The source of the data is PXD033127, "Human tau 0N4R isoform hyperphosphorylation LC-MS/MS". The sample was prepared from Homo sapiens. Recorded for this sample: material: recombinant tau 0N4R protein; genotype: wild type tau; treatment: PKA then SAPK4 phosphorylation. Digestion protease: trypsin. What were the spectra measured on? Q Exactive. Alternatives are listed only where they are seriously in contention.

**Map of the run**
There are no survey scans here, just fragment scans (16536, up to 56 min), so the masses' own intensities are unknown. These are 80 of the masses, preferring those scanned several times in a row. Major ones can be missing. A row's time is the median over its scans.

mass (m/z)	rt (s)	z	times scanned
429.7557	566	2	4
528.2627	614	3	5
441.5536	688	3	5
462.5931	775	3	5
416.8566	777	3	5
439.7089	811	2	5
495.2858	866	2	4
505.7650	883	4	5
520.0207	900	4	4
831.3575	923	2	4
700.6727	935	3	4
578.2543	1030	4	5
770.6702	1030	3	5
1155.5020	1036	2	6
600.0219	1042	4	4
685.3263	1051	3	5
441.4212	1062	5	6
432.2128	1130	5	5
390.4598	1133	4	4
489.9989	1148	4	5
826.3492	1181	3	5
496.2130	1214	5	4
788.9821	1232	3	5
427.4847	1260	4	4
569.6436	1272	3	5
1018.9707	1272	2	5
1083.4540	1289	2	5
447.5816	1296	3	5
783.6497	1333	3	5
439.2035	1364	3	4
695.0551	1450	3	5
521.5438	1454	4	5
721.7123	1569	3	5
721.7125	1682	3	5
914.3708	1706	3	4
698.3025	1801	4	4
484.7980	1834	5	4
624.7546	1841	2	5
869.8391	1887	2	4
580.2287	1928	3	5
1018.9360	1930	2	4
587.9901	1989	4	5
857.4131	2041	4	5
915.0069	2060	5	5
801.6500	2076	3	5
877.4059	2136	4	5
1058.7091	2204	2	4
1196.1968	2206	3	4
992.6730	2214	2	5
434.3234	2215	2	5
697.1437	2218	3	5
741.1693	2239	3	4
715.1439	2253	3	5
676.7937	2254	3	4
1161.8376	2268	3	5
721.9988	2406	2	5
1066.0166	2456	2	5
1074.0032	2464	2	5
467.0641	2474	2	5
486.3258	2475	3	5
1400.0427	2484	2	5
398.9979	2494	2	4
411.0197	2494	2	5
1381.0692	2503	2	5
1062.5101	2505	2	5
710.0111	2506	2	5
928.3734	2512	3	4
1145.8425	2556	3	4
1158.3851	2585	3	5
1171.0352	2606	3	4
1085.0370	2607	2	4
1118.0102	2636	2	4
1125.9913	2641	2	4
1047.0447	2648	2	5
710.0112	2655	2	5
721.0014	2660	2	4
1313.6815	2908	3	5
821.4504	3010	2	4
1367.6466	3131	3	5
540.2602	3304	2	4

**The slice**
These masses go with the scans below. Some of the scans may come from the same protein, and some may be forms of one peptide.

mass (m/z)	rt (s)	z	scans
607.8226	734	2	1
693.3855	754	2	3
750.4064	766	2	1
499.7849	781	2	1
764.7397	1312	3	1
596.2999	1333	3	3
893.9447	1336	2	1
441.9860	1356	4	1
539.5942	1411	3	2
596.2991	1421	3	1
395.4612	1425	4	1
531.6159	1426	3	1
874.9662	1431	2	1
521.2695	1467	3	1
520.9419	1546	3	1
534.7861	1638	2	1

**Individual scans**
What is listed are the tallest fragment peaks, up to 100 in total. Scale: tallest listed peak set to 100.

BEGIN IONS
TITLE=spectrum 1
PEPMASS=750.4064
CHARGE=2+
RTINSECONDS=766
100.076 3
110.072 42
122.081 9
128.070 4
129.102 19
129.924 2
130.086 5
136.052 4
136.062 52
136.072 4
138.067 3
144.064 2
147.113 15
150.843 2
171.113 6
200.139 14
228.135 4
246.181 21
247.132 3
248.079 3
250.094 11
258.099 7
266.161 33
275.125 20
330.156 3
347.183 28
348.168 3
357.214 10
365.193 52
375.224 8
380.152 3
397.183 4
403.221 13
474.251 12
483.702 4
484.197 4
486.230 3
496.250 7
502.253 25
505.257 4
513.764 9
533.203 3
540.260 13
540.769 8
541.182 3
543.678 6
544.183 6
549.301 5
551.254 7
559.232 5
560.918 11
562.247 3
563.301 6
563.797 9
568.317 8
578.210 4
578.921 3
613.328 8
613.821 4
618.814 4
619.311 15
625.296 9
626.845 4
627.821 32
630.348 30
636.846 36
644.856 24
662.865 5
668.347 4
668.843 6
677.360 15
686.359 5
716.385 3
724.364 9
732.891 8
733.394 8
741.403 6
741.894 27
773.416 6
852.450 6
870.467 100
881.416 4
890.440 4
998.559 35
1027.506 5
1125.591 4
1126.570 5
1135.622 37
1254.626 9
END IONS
Peak identities: 147.113 [y1]; 246.181 [y2]; 375.224 [y3]; 773.416 [y8]; 870.467 [y9]; 998.559 [y10]; 1135.622 [y11]; 568.317 [y11++]; 636.846 [y12++]; 228.135 [b2]; 365.193 [b3]; 502.253 [b4]; 630.348 [b5]; 513.764 [b10++]; 1125.591 [b11]; 563.301 [b11++]; 1254.626 [b12]; 627.821 [b12++]; 677.360 [b13++]; 129.102 [y1-H2O]; 130.086 [y1-NH3]; 357.214 [y3-H2O]; 852.450 [y9-H2O]; 347.183 [b3-H2O]; 348.168 [b3-NH3]; 613.328 [b5-NH3]; 505.257 [b10-NH3++]; 618.814 [b12-H2O++]; 619.311 [b12-NH3++]; 668.347 [b13-H2O++]; 668.843 [b13-NH3++]; 200.139 [a2]; 741.403 [prec-H2O++]; 741.894 [prec-NH3++]; 247.132 [internal HH-CO]; 266.161 [internal HK]; 275.125 [internal HH]; 397.183 [internal PGGGQ]; 403.221 [internal HHK]; 496.250 [internal PGGGQV]; 110.072 [imm H]
Peptide: NIHHKPGGGQVEVK
Probability correct: 99%
From: Microtubule-associated protein tau (MAPT, P10636)

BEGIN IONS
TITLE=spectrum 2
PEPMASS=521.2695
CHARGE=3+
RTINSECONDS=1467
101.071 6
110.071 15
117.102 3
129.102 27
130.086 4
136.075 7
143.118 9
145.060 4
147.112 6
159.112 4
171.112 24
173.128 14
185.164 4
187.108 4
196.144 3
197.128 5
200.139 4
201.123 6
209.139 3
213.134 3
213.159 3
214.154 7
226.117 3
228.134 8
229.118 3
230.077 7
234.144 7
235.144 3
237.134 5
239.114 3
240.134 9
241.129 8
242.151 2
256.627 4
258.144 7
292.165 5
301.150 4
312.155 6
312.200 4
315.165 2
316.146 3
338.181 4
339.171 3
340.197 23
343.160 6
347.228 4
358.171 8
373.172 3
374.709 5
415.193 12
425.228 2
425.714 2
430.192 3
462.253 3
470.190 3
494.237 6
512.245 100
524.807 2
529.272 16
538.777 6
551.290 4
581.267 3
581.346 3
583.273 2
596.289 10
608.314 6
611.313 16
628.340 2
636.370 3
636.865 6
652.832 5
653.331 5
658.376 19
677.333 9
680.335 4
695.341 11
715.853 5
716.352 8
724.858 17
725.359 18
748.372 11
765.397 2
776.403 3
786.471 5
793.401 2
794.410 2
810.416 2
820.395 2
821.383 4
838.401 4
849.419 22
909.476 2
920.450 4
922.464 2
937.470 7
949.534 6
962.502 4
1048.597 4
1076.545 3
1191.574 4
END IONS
Peak identities: no assignments
Peptide: not identified

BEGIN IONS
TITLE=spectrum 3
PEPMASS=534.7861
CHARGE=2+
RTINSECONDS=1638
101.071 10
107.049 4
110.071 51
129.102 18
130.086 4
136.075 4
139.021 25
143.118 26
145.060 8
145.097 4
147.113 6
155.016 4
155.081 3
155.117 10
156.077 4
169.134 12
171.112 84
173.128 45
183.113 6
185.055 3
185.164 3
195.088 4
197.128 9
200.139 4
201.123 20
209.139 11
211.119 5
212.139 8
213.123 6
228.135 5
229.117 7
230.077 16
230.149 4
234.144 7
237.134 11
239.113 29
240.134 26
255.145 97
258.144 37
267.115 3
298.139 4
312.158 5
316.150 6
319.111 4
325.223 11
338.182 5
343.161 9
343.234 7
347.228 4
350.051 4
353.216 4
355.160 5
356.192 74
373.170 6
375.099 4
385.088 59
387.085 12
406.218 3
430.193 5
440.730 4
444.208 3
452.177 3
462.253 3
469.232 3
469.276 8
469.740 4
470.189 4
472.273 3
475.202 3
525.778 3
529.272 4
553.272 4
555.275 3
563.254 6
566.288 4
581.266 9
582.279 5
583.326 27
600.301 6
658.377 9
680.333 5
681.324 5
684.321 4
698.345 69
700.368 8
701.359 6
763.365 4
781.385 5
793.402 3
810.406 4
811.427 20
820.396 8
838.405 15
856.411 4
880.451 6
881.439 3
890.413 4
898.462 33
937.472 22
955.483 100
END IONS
Peak identities: 255.145 [y2]; 356.192 [y3]; 469.276 [y4]; 698.345 [y6]; 811.427 [y7]; 406.218 [y7++]; 898.462 [y8]; 955.483 [y9]; 171.112 [b2]; 258.144 [b3]; 600.301 [b6]; 237.134 [y2-H2O]; 338.182 [y3-H2O]; 566.288 [y5-NH3]; 680.333 [y6-H2O]; 681.324 [y6-NH3]; 880.451 [y8-H2O]; 881.439 [y8-NH3]; 440.730 [y8-H2O++]; 937.472 [y9-H2O]; 240.134 [b3-H2O]; 353.216 [b4-H2O]; 143.118 [a2]; 230.149 [a3]; 525.778 [prec-H2O++]; 145.060 [internal GS]; 173.128 [internal SL-CO]; 183.113 [internal SL-H2O]; 200.139 [internal NI-CO]; 201.123 [internal SL]; 211.119 [internal TH-CO]; 228.135 [internal NI]; 229.117 [internal LD]; 230.077 [internal DN]; 239.113 [internal TH]; 298.139 [internal SLD-H2O]; 316.150 [internal SLD]; 343.161 [internal LDN]; 373.170 [internal GSLD]; 430.193 [internal SLDN]; 444.208 [internal DNIT]; 110.071 [imm H]
Peptide: IGSLDNITHV
Probability correct: 99%
From: Microtubule-associated protein tau (MAPT, P10636)

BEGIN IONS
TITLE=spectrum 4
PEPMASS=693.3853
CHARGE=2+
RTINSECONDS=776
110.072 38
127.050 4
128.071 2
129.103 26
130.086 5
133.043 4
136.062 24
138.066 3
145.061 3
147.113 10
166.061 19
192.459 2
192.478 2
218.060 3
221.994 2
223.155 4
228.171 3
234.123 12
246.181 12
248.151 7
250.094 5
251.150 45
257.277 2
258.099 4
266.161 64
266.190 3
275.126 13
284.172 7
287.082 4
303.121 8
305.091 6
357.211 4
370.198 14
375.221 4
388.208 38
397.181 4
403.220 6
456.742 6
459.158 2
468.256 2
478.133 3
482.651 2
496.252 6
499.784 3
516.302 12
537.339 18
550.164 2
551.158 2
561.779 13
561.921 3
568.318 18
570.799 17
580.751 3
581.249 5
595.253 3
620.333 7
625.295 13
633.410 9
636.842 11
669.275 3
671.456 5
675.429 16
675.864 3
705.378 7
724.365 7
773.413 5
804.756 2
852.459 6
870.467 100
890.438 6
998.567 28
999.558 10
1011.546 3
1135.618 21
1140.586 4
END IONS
Against scan 1, the neutral mass is about 114.04 Da lighter. Recurring here: that scan's y2, y3, y8, y9, y10, y11, y11++ and y12++. Moved by the same mass, divided by the ion's charge: that scan's b3 to 251.150 (b2 here), b4 to 388.208 (b3 here), b5 to 516.302 (b4 here), b10++ to 456.742 (b9++ here), b11 to 1011.546 (b10 here).
Peak identities: 147.113 [y1]; 246.181 [y2]; 375.221 [y3]; 773.413 [y8]; 870.467 [y9]; 998.567 [y10]; 499.784 [y10++]; 1135.618 [y11]; 568.318 [y11++]; 636.842 [y12++]; 251.150 [b2]; 388.208 [b3]; 516.302 [b4]; 456.742 [b9++]; 1011.546 [b10]; 1140.586 [b11]; 570.799 [b11++]; 620.333 [b12++]; 129.103 [y1-H2O]; 130.086 [y1-NH3]; 228.171 [y2-H2O]; 357.211 [y3-H2O]; 852.459 [y9-H2O]; 370.198 [b3-H2O]; 223.155 [a2]; 266.161 [internal HK]; 275.126 [internal HH]; 397.181 [internal PGGGQ]; 403.220 [internal HHK]; 496.252 [internal PGGGQV]; 110.072 [imm H]
Peptide: IHHKPGGGQVEVK
Probability correct: 99%
From: Microtubule-associated protein tau (MAPT, P10636)

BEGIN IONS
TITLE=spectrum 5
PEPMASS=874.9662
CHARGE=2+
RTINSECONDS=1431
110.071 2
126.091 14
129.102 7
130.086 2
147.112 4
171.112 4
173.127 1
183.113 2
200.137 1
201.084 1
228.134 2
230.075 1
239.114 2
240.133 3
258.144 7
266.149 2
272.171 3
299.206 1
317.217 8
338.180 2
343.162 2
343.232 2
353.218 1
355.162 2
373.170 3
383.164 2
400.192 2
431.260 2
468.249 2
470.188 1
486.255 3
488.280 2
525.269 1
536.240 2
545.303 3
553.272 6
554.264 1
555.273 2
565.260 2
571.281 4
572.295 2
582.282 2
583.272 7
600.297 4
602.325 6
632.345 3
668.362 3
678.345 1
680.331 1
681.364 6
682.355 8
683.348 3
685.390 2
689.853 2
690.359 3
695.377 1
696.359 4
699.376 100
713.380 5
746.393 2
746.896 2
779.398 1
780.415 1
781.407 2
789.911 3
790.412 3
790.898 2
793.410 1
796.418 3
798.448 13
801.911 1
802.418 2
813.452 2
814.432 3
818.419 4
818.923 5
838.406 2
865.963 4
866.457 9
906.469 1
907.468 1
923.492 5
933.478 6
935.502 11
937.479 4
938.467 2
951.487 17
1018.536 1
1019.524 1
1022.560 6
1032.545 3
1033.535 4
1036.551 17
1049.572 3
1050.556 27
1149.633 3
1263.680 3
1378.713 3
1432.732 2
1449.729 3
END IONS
Relative to scan 3, the neutral mass is about 680.36 Da heavier. Recurring here: scan 3's b2, b3 and b6. Moved by the same mass, divided by the ion's charge: scan 3's y2 to 935.502 (y9 here), y3 to 1036.551 (y10 here), y4 to 1149.633 (y11 here), y6 to 1378.713 (y13 here), y7++ to 746.393 (y14++ here).
Peak identities: 147.112 [y1]; 317.217 [y2]; 431.260 [y3]; 488.280 [y4]; 545.303 [y5]; 602.325 [y6]; 699.376 [y7]; 798.448 [y8]; 935.502 [y9]; 1036.551 [y10]; 1149.633 [y11]; 1263.680 [y12]; 632.345 [y12++]; 1378.713 [y13]; 689.853 [y13++]; 746.393 [y14++]; 789.911 [y15++]; 818.419 [y16++]; 171.112 [b2]; 258.144 [b3]; 486.255 [b5]; 600.297 [b6]; 713.380 [b7]; 814.432 [b8]; 951.487 [b9]; 1050.556 [b10]; 801.911 [b16++]; 129.102 [y1-H2O]; 130.086 [y1-NH3]; 299.206 [y2-H2O]; 682.355 [y7-NH3]; 1018.536 [y10-H2O]; 1019.524 [y10-NH3]; 240.133 [b3-H2O]; 353.218 [b4-H2O]; 582.282 [b6-H2O]; 583.272 [b6-NH3]; 695.377 [b7-H2O]; 696.359 [b7-NH3]; 796.418 [b8-H2O]; 933.478 [b9-H2O]; 1032.545 [b10-H2O]; 1033.535 [b10-NH3]; 685.390 [a7]; 923.492 [a9]; 1022.560 [a10]; 865.963 [prec-H2O++]; 866.457 [prec-NH3++]; 200.137 [internal NI-CO]; 228.134 [internal NI]; 230.075 [internal DN]; 239.114 [internal TH]; 338.180 [internal THV]; 343.162 [internal LDN]; 373.170 [internal GSLD]; 383.164 [internal PGGGN]; 553.272 [internal PGGGNK(+42.01)]; 110.071 [imm H]; 126.091 [imm K(ac)-NH3]; 690.359 [y13++ isotope]; 746.896 [y14++ isotope]; 790.412 [y15++ isotope]; 802.418 [b16++ isotope]; 818.923 [y16++ isotope]
Peptide: IGSLDNITHVPGGGNK(+42.01)K
Probability correct: 90%
From: Microtubule-associated protein tau (MAPT, P10636)

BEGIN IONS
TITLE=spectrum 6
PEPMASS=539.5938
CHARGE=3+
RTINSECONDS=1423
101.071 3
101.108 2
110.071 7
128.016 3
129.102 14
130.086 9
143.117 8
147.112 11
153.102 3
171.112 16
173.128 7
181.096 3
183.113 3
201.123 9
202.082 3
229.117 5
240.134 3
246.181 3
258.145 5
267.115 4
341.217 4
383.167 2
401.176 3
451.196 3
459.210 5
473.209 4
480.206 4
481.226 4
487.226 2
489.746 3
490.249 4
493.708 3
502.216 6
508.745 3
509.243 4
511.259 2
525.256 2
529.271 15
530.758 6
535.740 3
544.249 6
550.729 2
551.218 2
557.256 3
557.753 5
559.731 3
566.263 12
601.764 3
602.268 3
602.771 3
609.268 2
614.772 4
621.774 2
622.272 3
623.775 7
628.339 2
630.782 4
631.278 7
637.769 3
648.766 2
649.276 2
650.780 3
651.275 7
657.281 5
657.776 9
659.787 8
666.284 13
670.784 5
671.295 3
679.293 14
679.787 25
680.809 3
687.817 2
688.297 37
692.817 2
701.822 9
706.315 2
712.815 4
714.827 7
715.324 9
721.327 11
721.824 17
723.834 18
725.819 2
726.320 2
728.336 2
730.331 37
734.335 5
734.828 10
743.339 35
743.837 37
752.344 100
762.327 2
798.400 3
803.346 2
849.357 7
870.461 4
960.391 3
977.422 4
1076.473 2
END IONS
Peak identities: no assignments
Peptide: not identified

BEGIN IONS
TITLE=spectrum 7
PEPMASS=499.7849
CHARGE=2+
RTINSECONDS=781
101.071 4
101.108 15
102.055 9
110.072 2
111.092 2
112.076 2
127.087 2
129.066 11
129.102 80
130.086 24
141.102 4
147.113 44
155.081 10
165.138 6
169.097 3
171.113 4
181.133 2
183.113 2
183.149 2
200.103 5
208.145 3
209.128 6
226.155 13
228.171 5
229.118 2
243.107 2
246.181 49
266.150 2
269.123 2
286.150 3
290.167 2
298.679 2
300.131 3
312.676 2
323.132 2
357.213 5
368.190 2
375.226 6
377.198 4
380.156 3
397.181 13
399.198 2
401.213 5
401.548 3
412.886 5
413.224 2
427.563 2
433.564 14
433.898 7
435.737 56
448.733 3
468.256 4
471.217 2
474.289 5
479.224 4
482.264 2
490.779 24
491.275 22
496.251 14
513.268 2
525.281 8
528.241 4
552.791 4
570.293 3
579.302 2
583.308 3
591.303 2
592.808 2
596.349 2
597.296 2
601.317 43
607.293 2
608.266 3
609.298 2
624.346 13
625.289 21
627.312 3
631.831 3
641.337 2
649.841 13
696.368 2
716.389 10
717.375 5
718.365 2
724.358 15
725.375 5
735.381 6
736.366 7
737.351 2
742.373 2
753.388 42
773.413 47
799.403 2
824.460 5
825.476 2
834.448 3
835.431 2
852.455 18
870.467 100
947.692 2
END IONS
Compared with scan 4, the neutral mass is about 387.20 Da lighter. Recurring here: scan 4's y1, y2, y3, y8 and y9. Moved by the same mass, divided by the ion's charge: that scan's b10 to 624.346 (b7 here), b11 to 753.388 (b8 here), b11++ to 377.198 (b8++ here).
Peak identities: 147.113 [y1]; 246.181 [y2]; 375.226 [y3]; 474.289 [y4]; 716.389 [y7]; 773.413 [y8]; 870.467 [y9]; 435.737 [y9++]; 226.155 [b2]; 525.281 [b6]; 624.346 [b7]; 312.676 [b7++]; 753.388 [b8]; 377.198 [b8++]; 852.455 [b9]; 129.102 [y1-H2O]; 130.086 [y1-NH3]; 228.171 [y2-H2O]; 357.213 [y3-H2O]; 208.145 [b2-H2O]; 209.128 [b2-NH3]; 266.150 [b3-NH3]; 735.381 [b8-H2O]; 736.366 [b8-NH3]; 368.190 [b8-H2O++]; 834.448 [b9-H2O]; 835.431 [b9-NH3]; 101.108 [a1]; 596.349 [a7]; 824.460 [a9]; 490.779 [prec-H2O++]; 491.275 [prec-NH3++]; 127.087 [internal PG-CO]; 155.081 [internal PG]; 229.118 [internal VE]; 243.107 [internal GGQ]; 269.123 [internal PGGG]; 300.131 [internal GGGQ]; 397.181 [internal PGGGQ]; 496.251 [internal PGGGQV]; 101.071 [imm Q]; 102.055 [imm E]
Peptide: KPGGGQVEVK
Probability correct: 99%
From: Microtubule-associated protein tau (MAPT, P10636)

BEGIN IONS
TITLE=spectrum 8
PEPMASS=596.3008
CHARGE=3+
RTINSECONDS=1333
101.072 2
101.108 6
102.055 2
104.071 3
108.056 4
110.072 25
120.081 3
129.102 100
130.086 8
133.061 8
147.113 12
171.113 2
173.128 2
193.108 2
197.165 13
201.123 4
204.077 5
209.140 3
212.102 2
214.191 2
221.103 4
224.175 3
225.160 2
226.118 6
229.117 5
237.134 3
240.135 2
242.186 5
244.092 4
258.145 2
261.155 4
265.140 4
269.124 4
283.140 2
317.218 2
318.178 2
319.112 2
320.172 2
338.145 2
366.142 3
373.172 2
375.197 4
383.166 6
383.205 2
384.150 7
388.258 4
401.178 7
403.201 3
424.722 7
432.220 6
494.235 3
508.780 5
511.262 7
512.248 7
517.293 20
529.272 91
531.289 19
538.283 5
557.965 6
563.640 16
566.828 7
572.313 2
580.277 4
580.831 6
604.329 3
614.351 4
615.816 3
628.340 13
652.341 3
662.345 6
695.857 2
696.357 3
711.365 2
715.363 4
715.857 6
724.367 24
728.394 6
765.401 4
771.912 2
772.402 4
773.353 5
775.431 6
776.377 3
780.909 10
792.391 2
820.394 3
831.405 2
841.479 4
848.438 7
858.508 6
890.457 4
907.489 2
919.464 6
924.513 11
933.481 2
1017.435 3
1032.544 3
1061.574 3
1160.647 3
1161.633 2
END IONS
Peak identities: 147.113 [y1]; 261.155 [y2]; 318.178 [y3]; 375.197 [y4]; 432.220 [y5]; 529.272 [y6]; 265.140 [y6++]; 628.340 [y7]; 765.401 [y8]; 383.205 [y8++]; 773.353 [y15++]; 242.186 [b2]; 614.351 [b6]; 728.394 [b7]; 841.479 [b8]; 580.277 [b10++]; 129.102 [y1-H2O]; 130.086 [y1-NH3]; 512.248 [y6-NH3]; 848.438 [y9-H3PO4]; 424.722 [y9-H3PO4++]; 538.283 [y11-H3PO4++]; 652.341 [y13-H3PO4++]; 695.857 [y14-H3PO4++]; 724.367 [y15-H3PO4++]; 780.909 [y16-H3PO4++]; 224.175 [b2-H2O]; 225.160 [b2-NH3]; 711.365 [b7-NH3]; 924.513 [b9-H3PO4]; 1061.574 [b10-H3PO4]; 531.289 [b10-H3PO4++]; 1160.647 [b11-H3PO4]; 101.108 [a1]; 214.191 [a2]; 563.640 [prec-H3PO4+++]; 171.113 [internal IG]; 173.128 [internal SL-CO]; 201.123 [internal SL]; 209.140 [internal HV-CO]; 212.102 [internal PGG]; 229.117 [internal LD]; 237.134 [internal HV]; 240.135 [internal IGS-H2O]; 258.145 [internal IGS]; 269.124 [internal PGGG]; 373.172 [internal GSLD]; 383.166 [internal PGGGN]; 110.072 [imm H]; 696.357 [y14-H3PO4++ isotope]
Peptide: KIGSLDNIT(+79.97)HVPGGGNK
Probability correct: 99%
From: Microtubule-associated protein tau (MAPT, P10636)

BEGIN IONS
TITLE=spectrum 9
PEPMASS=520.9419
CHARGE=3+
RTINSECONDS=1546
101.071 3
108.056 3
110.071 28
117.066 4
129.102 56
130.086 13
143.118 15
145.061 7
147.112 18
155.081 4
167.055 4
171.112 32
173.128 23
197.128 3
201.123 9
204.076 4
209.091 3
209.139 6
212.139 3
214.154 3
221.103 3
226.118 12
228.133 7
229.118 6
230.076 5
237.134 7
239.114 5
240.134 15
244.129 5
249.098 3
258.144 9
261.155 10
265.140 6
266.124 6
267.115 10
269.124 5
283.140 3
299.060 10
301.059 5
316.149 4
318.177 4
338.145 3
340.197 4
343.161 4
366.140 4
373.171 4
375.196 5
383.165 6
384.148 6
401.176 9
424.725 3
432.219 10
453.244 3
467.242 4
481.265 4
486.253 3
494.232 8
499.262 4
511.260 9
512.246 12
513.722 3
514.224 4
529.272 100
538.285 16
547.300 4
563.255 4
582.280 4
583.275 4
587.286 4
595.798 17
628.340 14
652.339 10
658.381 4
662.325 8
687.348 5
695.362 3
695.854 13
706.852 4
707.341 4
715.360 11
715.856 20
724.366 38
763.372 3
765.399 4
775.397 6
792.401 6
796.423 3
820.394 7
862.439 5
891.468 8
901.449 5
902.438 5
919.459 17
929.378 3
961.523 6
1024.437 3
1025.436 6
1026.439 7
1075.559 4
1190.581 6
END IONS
Peak identities: no assignments
Peptide: unknown

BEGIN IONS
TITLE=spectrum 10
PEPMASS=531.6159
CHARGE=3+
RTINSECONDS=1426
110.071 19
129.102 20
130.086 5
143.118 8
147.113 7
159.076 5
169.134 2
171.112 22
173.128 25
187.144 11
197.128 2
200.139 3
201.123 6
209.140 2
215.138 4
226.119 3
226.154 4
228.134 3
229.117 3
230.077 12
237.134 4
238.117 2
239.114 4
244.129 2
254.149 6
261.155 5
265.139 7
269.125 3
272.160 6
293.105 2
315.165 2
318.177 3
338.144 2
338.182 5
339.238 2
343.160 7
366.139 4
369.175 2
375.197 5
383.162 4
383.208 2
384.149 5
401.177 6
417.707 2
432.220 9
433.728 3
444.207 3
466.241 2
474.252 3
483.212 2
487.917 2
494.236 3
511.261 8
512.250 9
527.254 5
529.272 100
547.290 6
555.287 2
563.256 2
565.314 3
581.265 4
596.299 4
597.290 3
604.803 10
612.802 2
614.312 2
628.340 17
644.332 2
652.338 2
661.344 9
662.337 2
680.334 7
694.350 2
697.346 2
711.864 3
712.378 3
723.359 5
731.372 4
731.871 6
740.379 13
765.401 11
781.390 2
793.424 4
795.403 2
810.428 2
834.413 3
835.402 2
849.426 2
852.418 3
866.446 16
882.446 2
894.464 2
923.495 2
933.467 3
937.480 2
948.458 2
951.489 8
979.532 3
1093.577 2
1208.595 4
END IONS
Peak identities: no assignments
Peptide: unknown

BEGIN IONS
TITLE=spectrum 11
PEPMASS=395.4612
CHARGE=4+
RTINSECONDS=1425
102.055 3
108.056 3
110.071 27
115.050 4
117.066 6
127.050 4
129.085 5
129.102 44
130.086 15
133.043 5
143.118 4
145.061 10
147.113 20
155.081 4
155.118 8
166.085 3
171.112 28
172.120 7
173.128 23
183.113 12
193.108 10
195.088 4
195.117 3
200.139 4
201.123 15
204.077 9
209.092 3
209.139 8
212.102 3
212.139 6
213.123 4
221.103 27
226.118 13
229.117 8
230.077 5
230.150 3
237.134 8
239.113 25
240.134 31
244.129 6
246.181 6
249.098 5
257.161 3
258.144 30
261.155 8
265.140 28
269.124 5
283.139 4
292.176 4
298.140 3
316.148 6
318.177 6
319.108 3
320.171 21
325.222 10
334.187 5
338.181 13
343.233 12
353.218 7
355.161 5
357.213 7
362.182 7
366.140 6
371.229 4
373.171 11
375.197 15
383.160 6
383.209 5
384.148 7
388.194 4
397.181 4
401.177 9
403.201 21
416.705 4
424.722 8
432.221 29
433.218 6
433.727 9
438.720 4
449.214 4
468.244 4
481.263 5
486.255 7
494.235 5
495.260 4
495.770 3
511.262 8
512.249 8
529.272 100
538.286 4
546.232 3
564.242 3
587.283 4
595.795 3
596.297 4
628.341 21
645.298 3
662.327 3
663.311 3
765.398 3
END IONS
Relative to scan 3, the neutral mass is about 510.26 Da heavier. The peaks in common include that scan's b2 and b3. Moved by the same mass: that scan's y2 to 765.398 (y8 here).
Peak identities: 147.113 [y1]; 261.155 [y2]; 318.177 [y3]; 375.197 [y4]; 432.221 [y5]; 529.272 [y6]; 265.140 [y6++]; 628.341 [y7]; 765.398 [y8]; 433.727 [y9++]; 171.112 [b2]; 258.144 [b3]; 371.229 [b4]; 486.255 [b5]; 129.102 [y1-H2O]; 130.086 [y1-NH3]; 244.129 [y2-NH3]; 512.249 [y6-NH3]; 424.722 [y9-H2O++]; 481.263 [y10-H2O++]; 538.286 [y11-H2O++]; 595.795 [y12-H2O++]; 240.134 [b3-H2O]; 353.218 [b4-H2O]; 468.244 [b5-H2O]; 143.118 [a2]; 230.150 [a3]; 343.233 [a4]; 115.050 [internal GG]; 117.066 [internal GS-CO]; 127.050 [internal GS-H2O]; 145.061 [internal GS]; 155.081 [internal PG]; 173.128 [internal SL-CO]; 183.113 [internal SL-H2O]; 201.123 [internal SL]; 209.139 [internal HV-CO]; 212.102 [internal PGG]; 221.103 [internal TH-H2O]; 229.117 [internal LD]; 230.077 [internal DN]; 237.134 [internal HV]; 239.113 [internal TH]; 269.124 [internal PGGG]; 298.140 [internal SLD-H2O]; 316.148 [internal SLD]; 320.171 [internal THV-H2O]; 334.187 [internal HVP]; 338.181 [internal THV]; 373.171 [internal GSLD]; 110.071 [imm H]; 596.297 [y12-H2O++ isotope]
Peptide: IGSLDNITHVPGGGNK
Probability correct: 99%
From: Microtubule-associated protein tau (MAPT, P10636)

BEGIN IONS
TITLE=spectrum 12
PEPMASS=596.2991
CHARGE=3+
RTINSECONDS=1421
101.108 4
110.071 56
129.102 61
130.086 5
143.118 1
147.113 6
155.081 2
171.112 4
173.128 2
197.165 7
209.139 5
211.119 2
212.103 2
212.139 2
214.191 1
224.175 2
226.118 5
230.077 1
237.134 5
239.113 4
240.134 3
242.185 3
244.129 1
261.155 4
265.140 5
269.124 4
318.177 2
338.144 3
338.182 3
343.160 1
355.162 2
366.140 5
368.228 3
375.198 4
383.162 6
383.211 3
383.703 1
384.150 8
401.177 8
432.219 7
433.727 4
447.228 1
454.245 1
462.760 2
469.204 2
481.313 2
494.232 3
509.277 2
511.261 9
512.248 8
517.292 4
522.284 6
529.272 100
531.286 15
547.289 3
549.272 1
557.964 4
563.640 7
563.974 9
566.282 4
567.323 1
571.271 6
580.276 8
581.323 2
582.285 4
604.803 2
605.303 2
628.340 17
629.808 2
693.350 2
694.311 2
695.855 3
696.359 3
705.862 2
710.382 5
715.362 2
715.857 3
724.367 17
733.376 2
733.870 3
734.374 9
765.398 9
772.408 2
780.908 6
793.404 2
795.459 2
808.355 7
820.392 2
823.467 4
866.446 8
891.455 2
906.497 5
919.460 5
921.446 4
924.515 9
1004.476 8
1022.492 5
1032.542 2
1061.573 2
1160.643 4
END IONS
Same precursor as scan 8. A modification may sit on another residue here, which would move the fragments between the two sites. Recurring here: scan 8's y2, y3, y4, y5, y6, y6++, y7 and y8.
Peak identities: 147.113 [y1]; 261.155 [y2]; 318.177 [y3]; 375.198 [y4]; 432.219 [y5]; 529.272 [y6]; 265.140 [y6++]; 628.340 [y7]; 765.398 [y8]; 866.446 [y9]; 433.727 [y9++]; 547.289 [y11++]; 604.803 [y12++]; 242.185 [b2]; 694.311 [b6]; 808.355 [b7]; 921.446 [b8]; 1022.492 [b9]; 580.276 [b10++]; 629.808 [b11++]; 129.102 [y1-H2O]; 130.086 [y1-NH3]; 244.129 [y2-NH3]; 512.248 [y6-NH3]; 695.855 [y14-H3PO4++]; 724.367 [y15-H3PO4++]; 780.908 [y16-H3PO4++]; 224.175 [b2-H2O]; 368.228 [b4-H3PO4]; 481.313 [b5-H3PO4]; 710.382 [b7-H3PO4]; 823.467 [b8-H3PO4]; 924.515 [b9-H3PO4]; 1004.476 [b9-H2O]; 462.760 [b9-H3PO4++]; 1061.573 [b10-H3PO4]; 531.286 [b10-H3PO4++]; 571.271 [b10-H2O++]; 1160.643 [b11-H3PO4]; 101.108 [a1]; 214.191 [a2]; 563.640 [prec-H3PO4+++]; 143.118 [internal IG-CO]; 155.081 [internal PG]; 171.112 [internal IG]; 209.139 [internal HV-CO]; 211.119 [internal TH-CO]; 212.103 [internal PGG]; 230.077 [internal DN]; 237.134 [internal HV]; 239.113 [internal TH]; 269.124 [internal PGGG]; 338.182 [internal THV]; 343.160 [internal LDN]; 110.071 [imm H]; 563.974 [prec-H3PO4+++ isotope]; 605.303 [y12++ isotope]; 696.359 [y14-H3PO4++ isotope]
Peptide: KIGS(+79.97)LDNITHVPGGGNK
Probability correct: 99%
From: Microtubule-associated protein tau (MAPT, P10636)

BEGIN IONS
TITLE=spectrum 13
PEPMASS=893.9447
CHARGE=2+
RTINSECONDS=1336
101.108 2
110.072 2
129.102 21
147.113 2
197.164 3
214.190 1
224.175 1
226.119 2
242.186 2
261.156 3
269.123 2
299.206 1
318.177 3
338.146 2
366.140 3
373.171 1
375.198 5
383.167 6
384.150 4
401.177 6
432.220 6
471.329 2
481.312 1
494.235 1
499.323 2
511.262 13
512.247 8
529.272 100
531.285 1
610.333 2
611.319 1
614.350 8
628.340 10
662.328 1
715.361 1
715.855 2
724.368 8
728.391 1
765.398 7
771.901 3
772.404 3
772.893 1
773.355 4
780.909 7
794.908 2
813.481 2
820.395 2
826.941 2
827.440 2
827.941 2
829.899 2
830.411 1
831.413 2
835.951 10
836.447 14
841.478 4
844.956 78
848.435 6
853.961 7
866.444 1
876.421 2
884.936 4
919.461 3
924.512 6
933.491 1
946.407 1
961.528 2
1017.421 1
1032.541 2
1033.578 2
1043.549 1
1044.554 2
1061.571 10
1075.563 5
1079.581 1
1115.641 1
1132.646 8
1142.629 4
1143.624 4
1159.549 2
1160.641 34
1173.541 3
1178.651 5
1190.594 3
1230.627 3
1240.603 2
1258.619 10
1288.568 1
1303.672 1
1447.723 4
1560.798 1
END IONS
Same neutral mass as scan 12, in a different charge state. A modification may sit on another residue here, which would move the fragments between the two sites. Shared peaks include that scan's y1, y2, y3, y4, y5, y6, y7 and y8.
Peak identities: 147.113 [y1]; 261.156 [y2]; 318.177 [y3]; 375.198 [y4]; 432.220 [y5]; 529.272 [y6]; 628.340 [y7]; 765.398 [y8]; 946.407 [y9]; 1173.541 [y11]; 1288.568 [y12]; 773.355 [y15++]; 829.899 [y16++]; 242.186 [b2]; 299.206 [b3]; 499.323 [b5]; 614.350 [b6]; 728.391 [b7]; 841.478 [b8]; 1159.549 [b10]; 1258.619 [b11]; 129.102 [y1-H2O]; 512.247 [y6-NH3]; 611.319 [y7-NH3]; 848.435 [y9-H3PO4]; 961.528 [y10-H3PO4]; 1075.563 [y11-H3PO4]; 1190.594 [y12-H3PO4]; 1303.672 [y13-H3PO4]; 1447.723 [y15-H3PO4]; 724.368 [y15-H3PO4++]; 1560.798 [y16-H3PO4]; 780.909 [y16-H3PO4++]; 224.175 [b2-H2O]; 481.312 [b5-H2O]; 924.512 [b9-H3PO4]; 1061.571 [b10-H3PO4]; 531.285 [b10-H3PO4++]; 1160.641 [b11-H3PO4]; 1240.603 [b11-H2O]; 771.901 [b16-H3PO4++]; 101.108 [a1]; 214.190 [a2]; 471.329 [a5]; 813.481 [a8]; 1230.627 [a11]; 844.956 [prec-H3PO4++]; 884.936 [prec-H2O++]; 269.123 [internal PGGG]; 373.171 [internal GSLD]; 383.167 [internal PGGGN]; 110.072 [imm H]; 772.404 [b16-H3PO4++ isotope]
Peptide: KIGSLDNIT(+79.97)HVPGGGNK
Probability correct: 99%
From: Microtubule-associated protein tau (MAPT, P10636)

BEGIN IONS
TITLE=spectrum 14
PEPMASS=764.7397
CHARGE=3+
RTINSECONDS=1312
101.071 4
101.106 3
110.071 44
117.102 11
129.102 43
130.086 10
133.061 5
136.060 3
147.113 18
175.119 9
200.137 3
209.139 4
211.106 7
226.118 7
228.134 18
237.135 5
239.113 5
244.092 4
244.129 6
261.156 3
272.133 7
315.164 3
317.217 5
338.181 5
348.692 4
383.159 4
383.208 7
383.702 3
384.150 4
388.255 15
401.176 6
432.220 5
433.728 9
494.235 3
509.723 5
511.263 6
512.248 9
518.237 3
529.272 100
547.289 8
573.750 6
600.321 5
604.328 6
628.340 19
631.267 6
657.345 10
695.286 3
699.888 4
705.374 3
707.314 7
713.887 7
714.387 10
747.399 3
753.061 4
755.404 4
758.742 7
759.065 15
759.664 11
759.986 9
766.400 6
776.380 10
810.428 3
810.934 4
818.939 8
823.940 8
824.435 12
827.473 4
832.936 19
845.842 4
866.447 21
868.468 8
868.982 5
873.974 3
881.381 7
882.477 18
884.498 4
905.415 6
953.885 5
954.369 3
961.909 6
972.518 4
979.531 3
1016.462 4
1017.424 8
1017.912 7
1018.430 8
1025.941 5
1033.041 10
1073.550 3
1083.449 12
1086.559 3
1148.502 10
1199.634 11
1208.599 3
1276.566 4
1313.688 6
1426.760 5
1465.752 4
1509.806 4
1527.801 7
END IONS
Relative to scan 11, the neutral mass is about 713.38 Da heavier. The peaks in common include scan 11's y1, y2, y5, y6, y7 and y9++. Moved by the same mass: that scan's b2 to 884.498 (b8 here), b5 to 1199.634 (b11 here).
Peak identities: 147.113 [y1]; 261.156 [y2]; 432.220 [y5]; 529.272 [y6]; 628.340 [y7]; 383.208 [y8++]; 866.447 [y9]; 433.728 [y9++]; 979.531 [y10]; 547.289 [y11++]; 1208.599 [y12]; 1465.752 [y15]; 272.133 [b2]; 714.387 [b6]; 827.473 [b7]; 884.498 [b8]; 1199.634 [b11]; 600.321 [b11++]; 1313.688 [b12]; 657.345 [b12++]; 1426.760 [b13]; 713.887 [b13++]; 1527.801 [b14]; 832.936 [b15++]; 882.477 [b16++]; 1073.550 [b21++]; 129.102 [y1-H2O]; 130.086 [y1-NH3]; 244.129 [y2-NH3]; 512.248 [y6-NH3]; 348.692 [b6-H2O++]; 705.374 [b13-NH3++]; 1509.806 [b14-H2O]; 755.404 [b14-H2O++]; 823.940 [b15-H2O++]; 824.435 [b15-NH3++]; 758.742 [prec-H2O+++]; 759.065 [prec-NH3+++]; 200.137 [internal VQ-CO]; 209.139 [internal HV-CO]; 228.134 [internal VQ]; 237.135 [internal HV]; 239.113 [internal TH]; 315.164 [internal VQS]; 338.181 [internal THV]; 101.071 [imm Q]; 101.106 [imm K]; 110.071 [imm H]
Peptide: DRVQSKIGSLDNITHVPGGGNK
Probability correct: 99%
From: Microtubule-associated protein tau (MAPT, P10636)
Probably co-isolated: KDQGGYTMHQDQEGDTDAGLK (3+, m/z 765.34): 317.217 [y3]; 388.255 [y4]; 604.328 [y6]; 776.380 [y8]; 881.381 [b8]; 905.415 [y9]; 1148.502 [y11]; 1276.566 [y12]

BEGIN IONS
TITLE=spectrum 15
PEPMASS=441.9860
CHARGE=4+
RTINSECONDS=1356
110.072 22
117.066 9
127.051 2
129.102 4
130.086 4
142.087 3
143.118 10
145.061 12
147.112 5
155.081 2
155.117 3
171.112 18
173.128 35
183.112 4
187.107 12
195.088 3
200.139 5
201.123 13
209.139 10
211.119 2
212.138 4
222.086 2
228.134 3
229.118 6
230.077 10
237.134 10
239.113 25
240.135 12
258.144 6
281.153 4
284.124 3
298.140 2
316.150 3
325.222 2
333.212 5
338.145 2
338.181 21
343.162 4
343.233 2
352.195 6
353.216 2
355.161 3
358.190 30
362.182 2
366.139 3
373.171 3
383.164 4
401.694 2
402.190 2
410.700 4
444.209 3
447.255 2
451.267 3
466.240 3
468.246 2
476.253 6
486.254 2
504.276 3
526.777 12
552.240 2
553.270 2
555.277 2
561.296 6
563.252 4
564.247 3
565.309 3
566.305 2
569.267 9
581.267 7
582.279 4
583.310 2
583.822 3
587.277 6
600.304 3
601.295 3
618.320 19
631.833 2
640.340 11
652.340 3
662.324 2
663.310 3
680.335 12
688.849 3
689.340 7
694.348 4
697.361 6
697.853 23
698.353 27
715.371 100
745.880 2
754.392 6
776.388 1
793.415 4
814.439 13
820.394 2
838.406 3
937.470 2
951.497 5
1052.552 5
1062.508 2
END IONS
Relative to scan 5, this peptide measures about 16.00 Da heavier. The peaks in common include that scan's b2, b3, b5, b6, b9 and y1. Shifted by that mass: scan 5's y2 to 333.212, y3 to 447.255, y4 to 504.276, y5 to 561.296, y6 to 618.320.
Peak identities: 147.112 [y1]; 333.212 [y2]; 447.255 [y3]; 504.276 [y4]; 561.296 [y5]; 281.153 [y5++]; 618.320 [y6]; 715.371 [y7]; 358.190 [y7++]; 1052.552 [y10]; 526.777 [y10++]; 640.340 [y12++]; 697.853 [y13++]; 754.392 [y14++]; 171.112 [b2]; 258.144 [b3]; 486.254 [b5]; 600.304 [b6]; 951.497 [b9]; 476.253 [b9++]; 129.102 [y1-H2O]; 130.086 [y1-NH3]; 601.295 [y6-NH3]; 698.353 [y7-NH3]; 631.833 [y12-NH3++]; 688.849 [y13-H2O++]; 689.340 [y13-NH3++]; 745.880 [y14-NH3++]; 240.135 [b3-H2O]; 353.216 [b4-H2O]; 468.246 [b5-H2O]; 565.309 [b11-H2O++]; 143.118 [a2]; 117.066 [internal GS-CO]; 127.051 [internal GS-H2O]; 145.061 [internal GS]; 155.081 [internal PG]; 173.128 [internal SL-CO]; 183.112 [internal SL-H2O]; 200.139 [internal NI-CO]; 201.123 [internal SL]; 209.139 [internal HV-CO]; 211.119 [internal TH-CO]; 228.134 [internal NI]; 229.118 [internal LD]; 230.077 [internal DN]; 237.134 [internal HV]; 239.113 [internal TH]; 298.140 [internal SLD-H2O]; 316.150 [internal SLD]; 338.181 [internal THV]; 343.162 [internal LDN]; 352.195 [internal ITH]; 373.171 [internal GSLD]; 383.164 [internal PGGGN]; 444.209 [internal DNIT]; 451.267 [internal ITHV]; 466.240 [internal NITH]; 569.267 [internal PGGGNK(+58.01)]; 110.072 [imm H]
Peptide: IGSLDNITHVPGGGNK(+58.01)K
Probability correct: 75%
From: Microtubule-associated protein tau (MAPT, P10636), if the peptide is right

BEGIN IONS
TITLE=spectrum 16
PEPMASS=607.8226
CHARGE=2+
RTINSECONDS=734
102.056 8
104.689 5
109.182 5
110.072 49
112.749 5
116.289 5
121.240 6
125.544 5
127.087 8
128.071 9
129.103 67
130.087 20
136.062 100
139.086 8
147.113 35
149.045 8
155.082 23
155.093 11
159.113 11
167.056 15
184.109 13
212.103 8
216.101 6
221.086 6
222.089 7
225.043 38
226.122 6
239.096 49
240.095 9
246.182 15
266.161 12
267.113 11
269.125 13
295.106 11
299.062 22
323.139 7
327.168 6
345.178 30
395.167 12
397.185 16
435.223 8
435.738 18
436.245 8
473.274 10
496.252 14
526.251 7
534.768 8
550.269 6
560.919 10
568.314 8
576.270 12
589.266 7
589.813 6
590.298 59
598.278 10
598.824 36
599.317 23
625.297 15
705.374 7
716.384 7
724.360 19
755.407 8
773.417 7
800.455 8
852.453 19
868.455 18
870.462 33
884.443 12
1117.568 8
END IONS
Peak identities: 147.113 [y1]; 1117.568 [y11]; 155.082 [b2]; 212.103 [b3]; 269.125 [b4]; 397.185 [b5]; 496.252 [b6]; 625.297 [b7]; 724.360 [b8]; 852.453 [b9]; 534.768 [b11++]; 129.103 [y1-H2O]; 130.087 [y1-NH3]; 345.178 [y3-H2O]; 473.274 [y4-H2O]; 800.455 [y7-H2O]; 526.251 [b11-NH3++]; 127.087 [a2]; 184.109 [a3]; 598.824 [prec-H2O++]; 599.317 [prec-NH3++]; 102.056 [imm E]
Peptide: PGGGQVEVKSEK
Probability correct: 99%
From: Microtubule-associated protein tau (MAPT, P10636)

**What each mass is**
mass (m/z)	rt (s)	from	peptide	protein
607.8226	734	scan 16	PGGGQVEVKSEK	MAPT
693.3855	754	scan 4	IHHKPGGGQVEVK	MAPT
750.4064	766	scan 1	NIHHKPGGGQVEVK	MAPT
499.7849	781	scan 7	KPGGGQVEVK	MAPT
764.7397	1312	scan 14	DRVQSKIGSLDNITHVPGGGNK	MAPT
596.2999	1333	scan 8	KIGSLDNIT(+79.97)HVPGGGNK	MAPT
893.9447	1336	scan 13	KIGSLDNIT(+79.97)HVPGGGNK	MAPT
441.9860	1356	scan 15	IGSLDNITHVPGGGNK(+58.01)K (uncertain)	MAPT, if the peptide is right
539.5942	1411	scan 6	unknown	-
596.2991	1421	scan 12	KIGS(+79.97)LDNITHVPGGGNK	MAPT
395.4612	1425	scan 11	IGSLDNITHVPGGGNK	MAPT
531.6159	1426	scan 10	unknown	-
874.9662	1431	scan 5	IGSLDNITHVPGGGNK(+42.01)K	MAPT
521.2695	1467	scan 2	unknown	-
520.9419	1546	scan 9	unknown	-
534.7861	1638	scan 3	IGSLDNITHV	MAPT

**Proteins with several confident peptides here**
- Scans 1, 3, 4, 5, 7, 8, 11, 12, 13, 14 and 16: 9 peptides of Microtubule-associated protein tau (MAPT, P10636). These scans cover residues 644-660 and 665-687 of its 758 residues. Scan 15 may belong here too.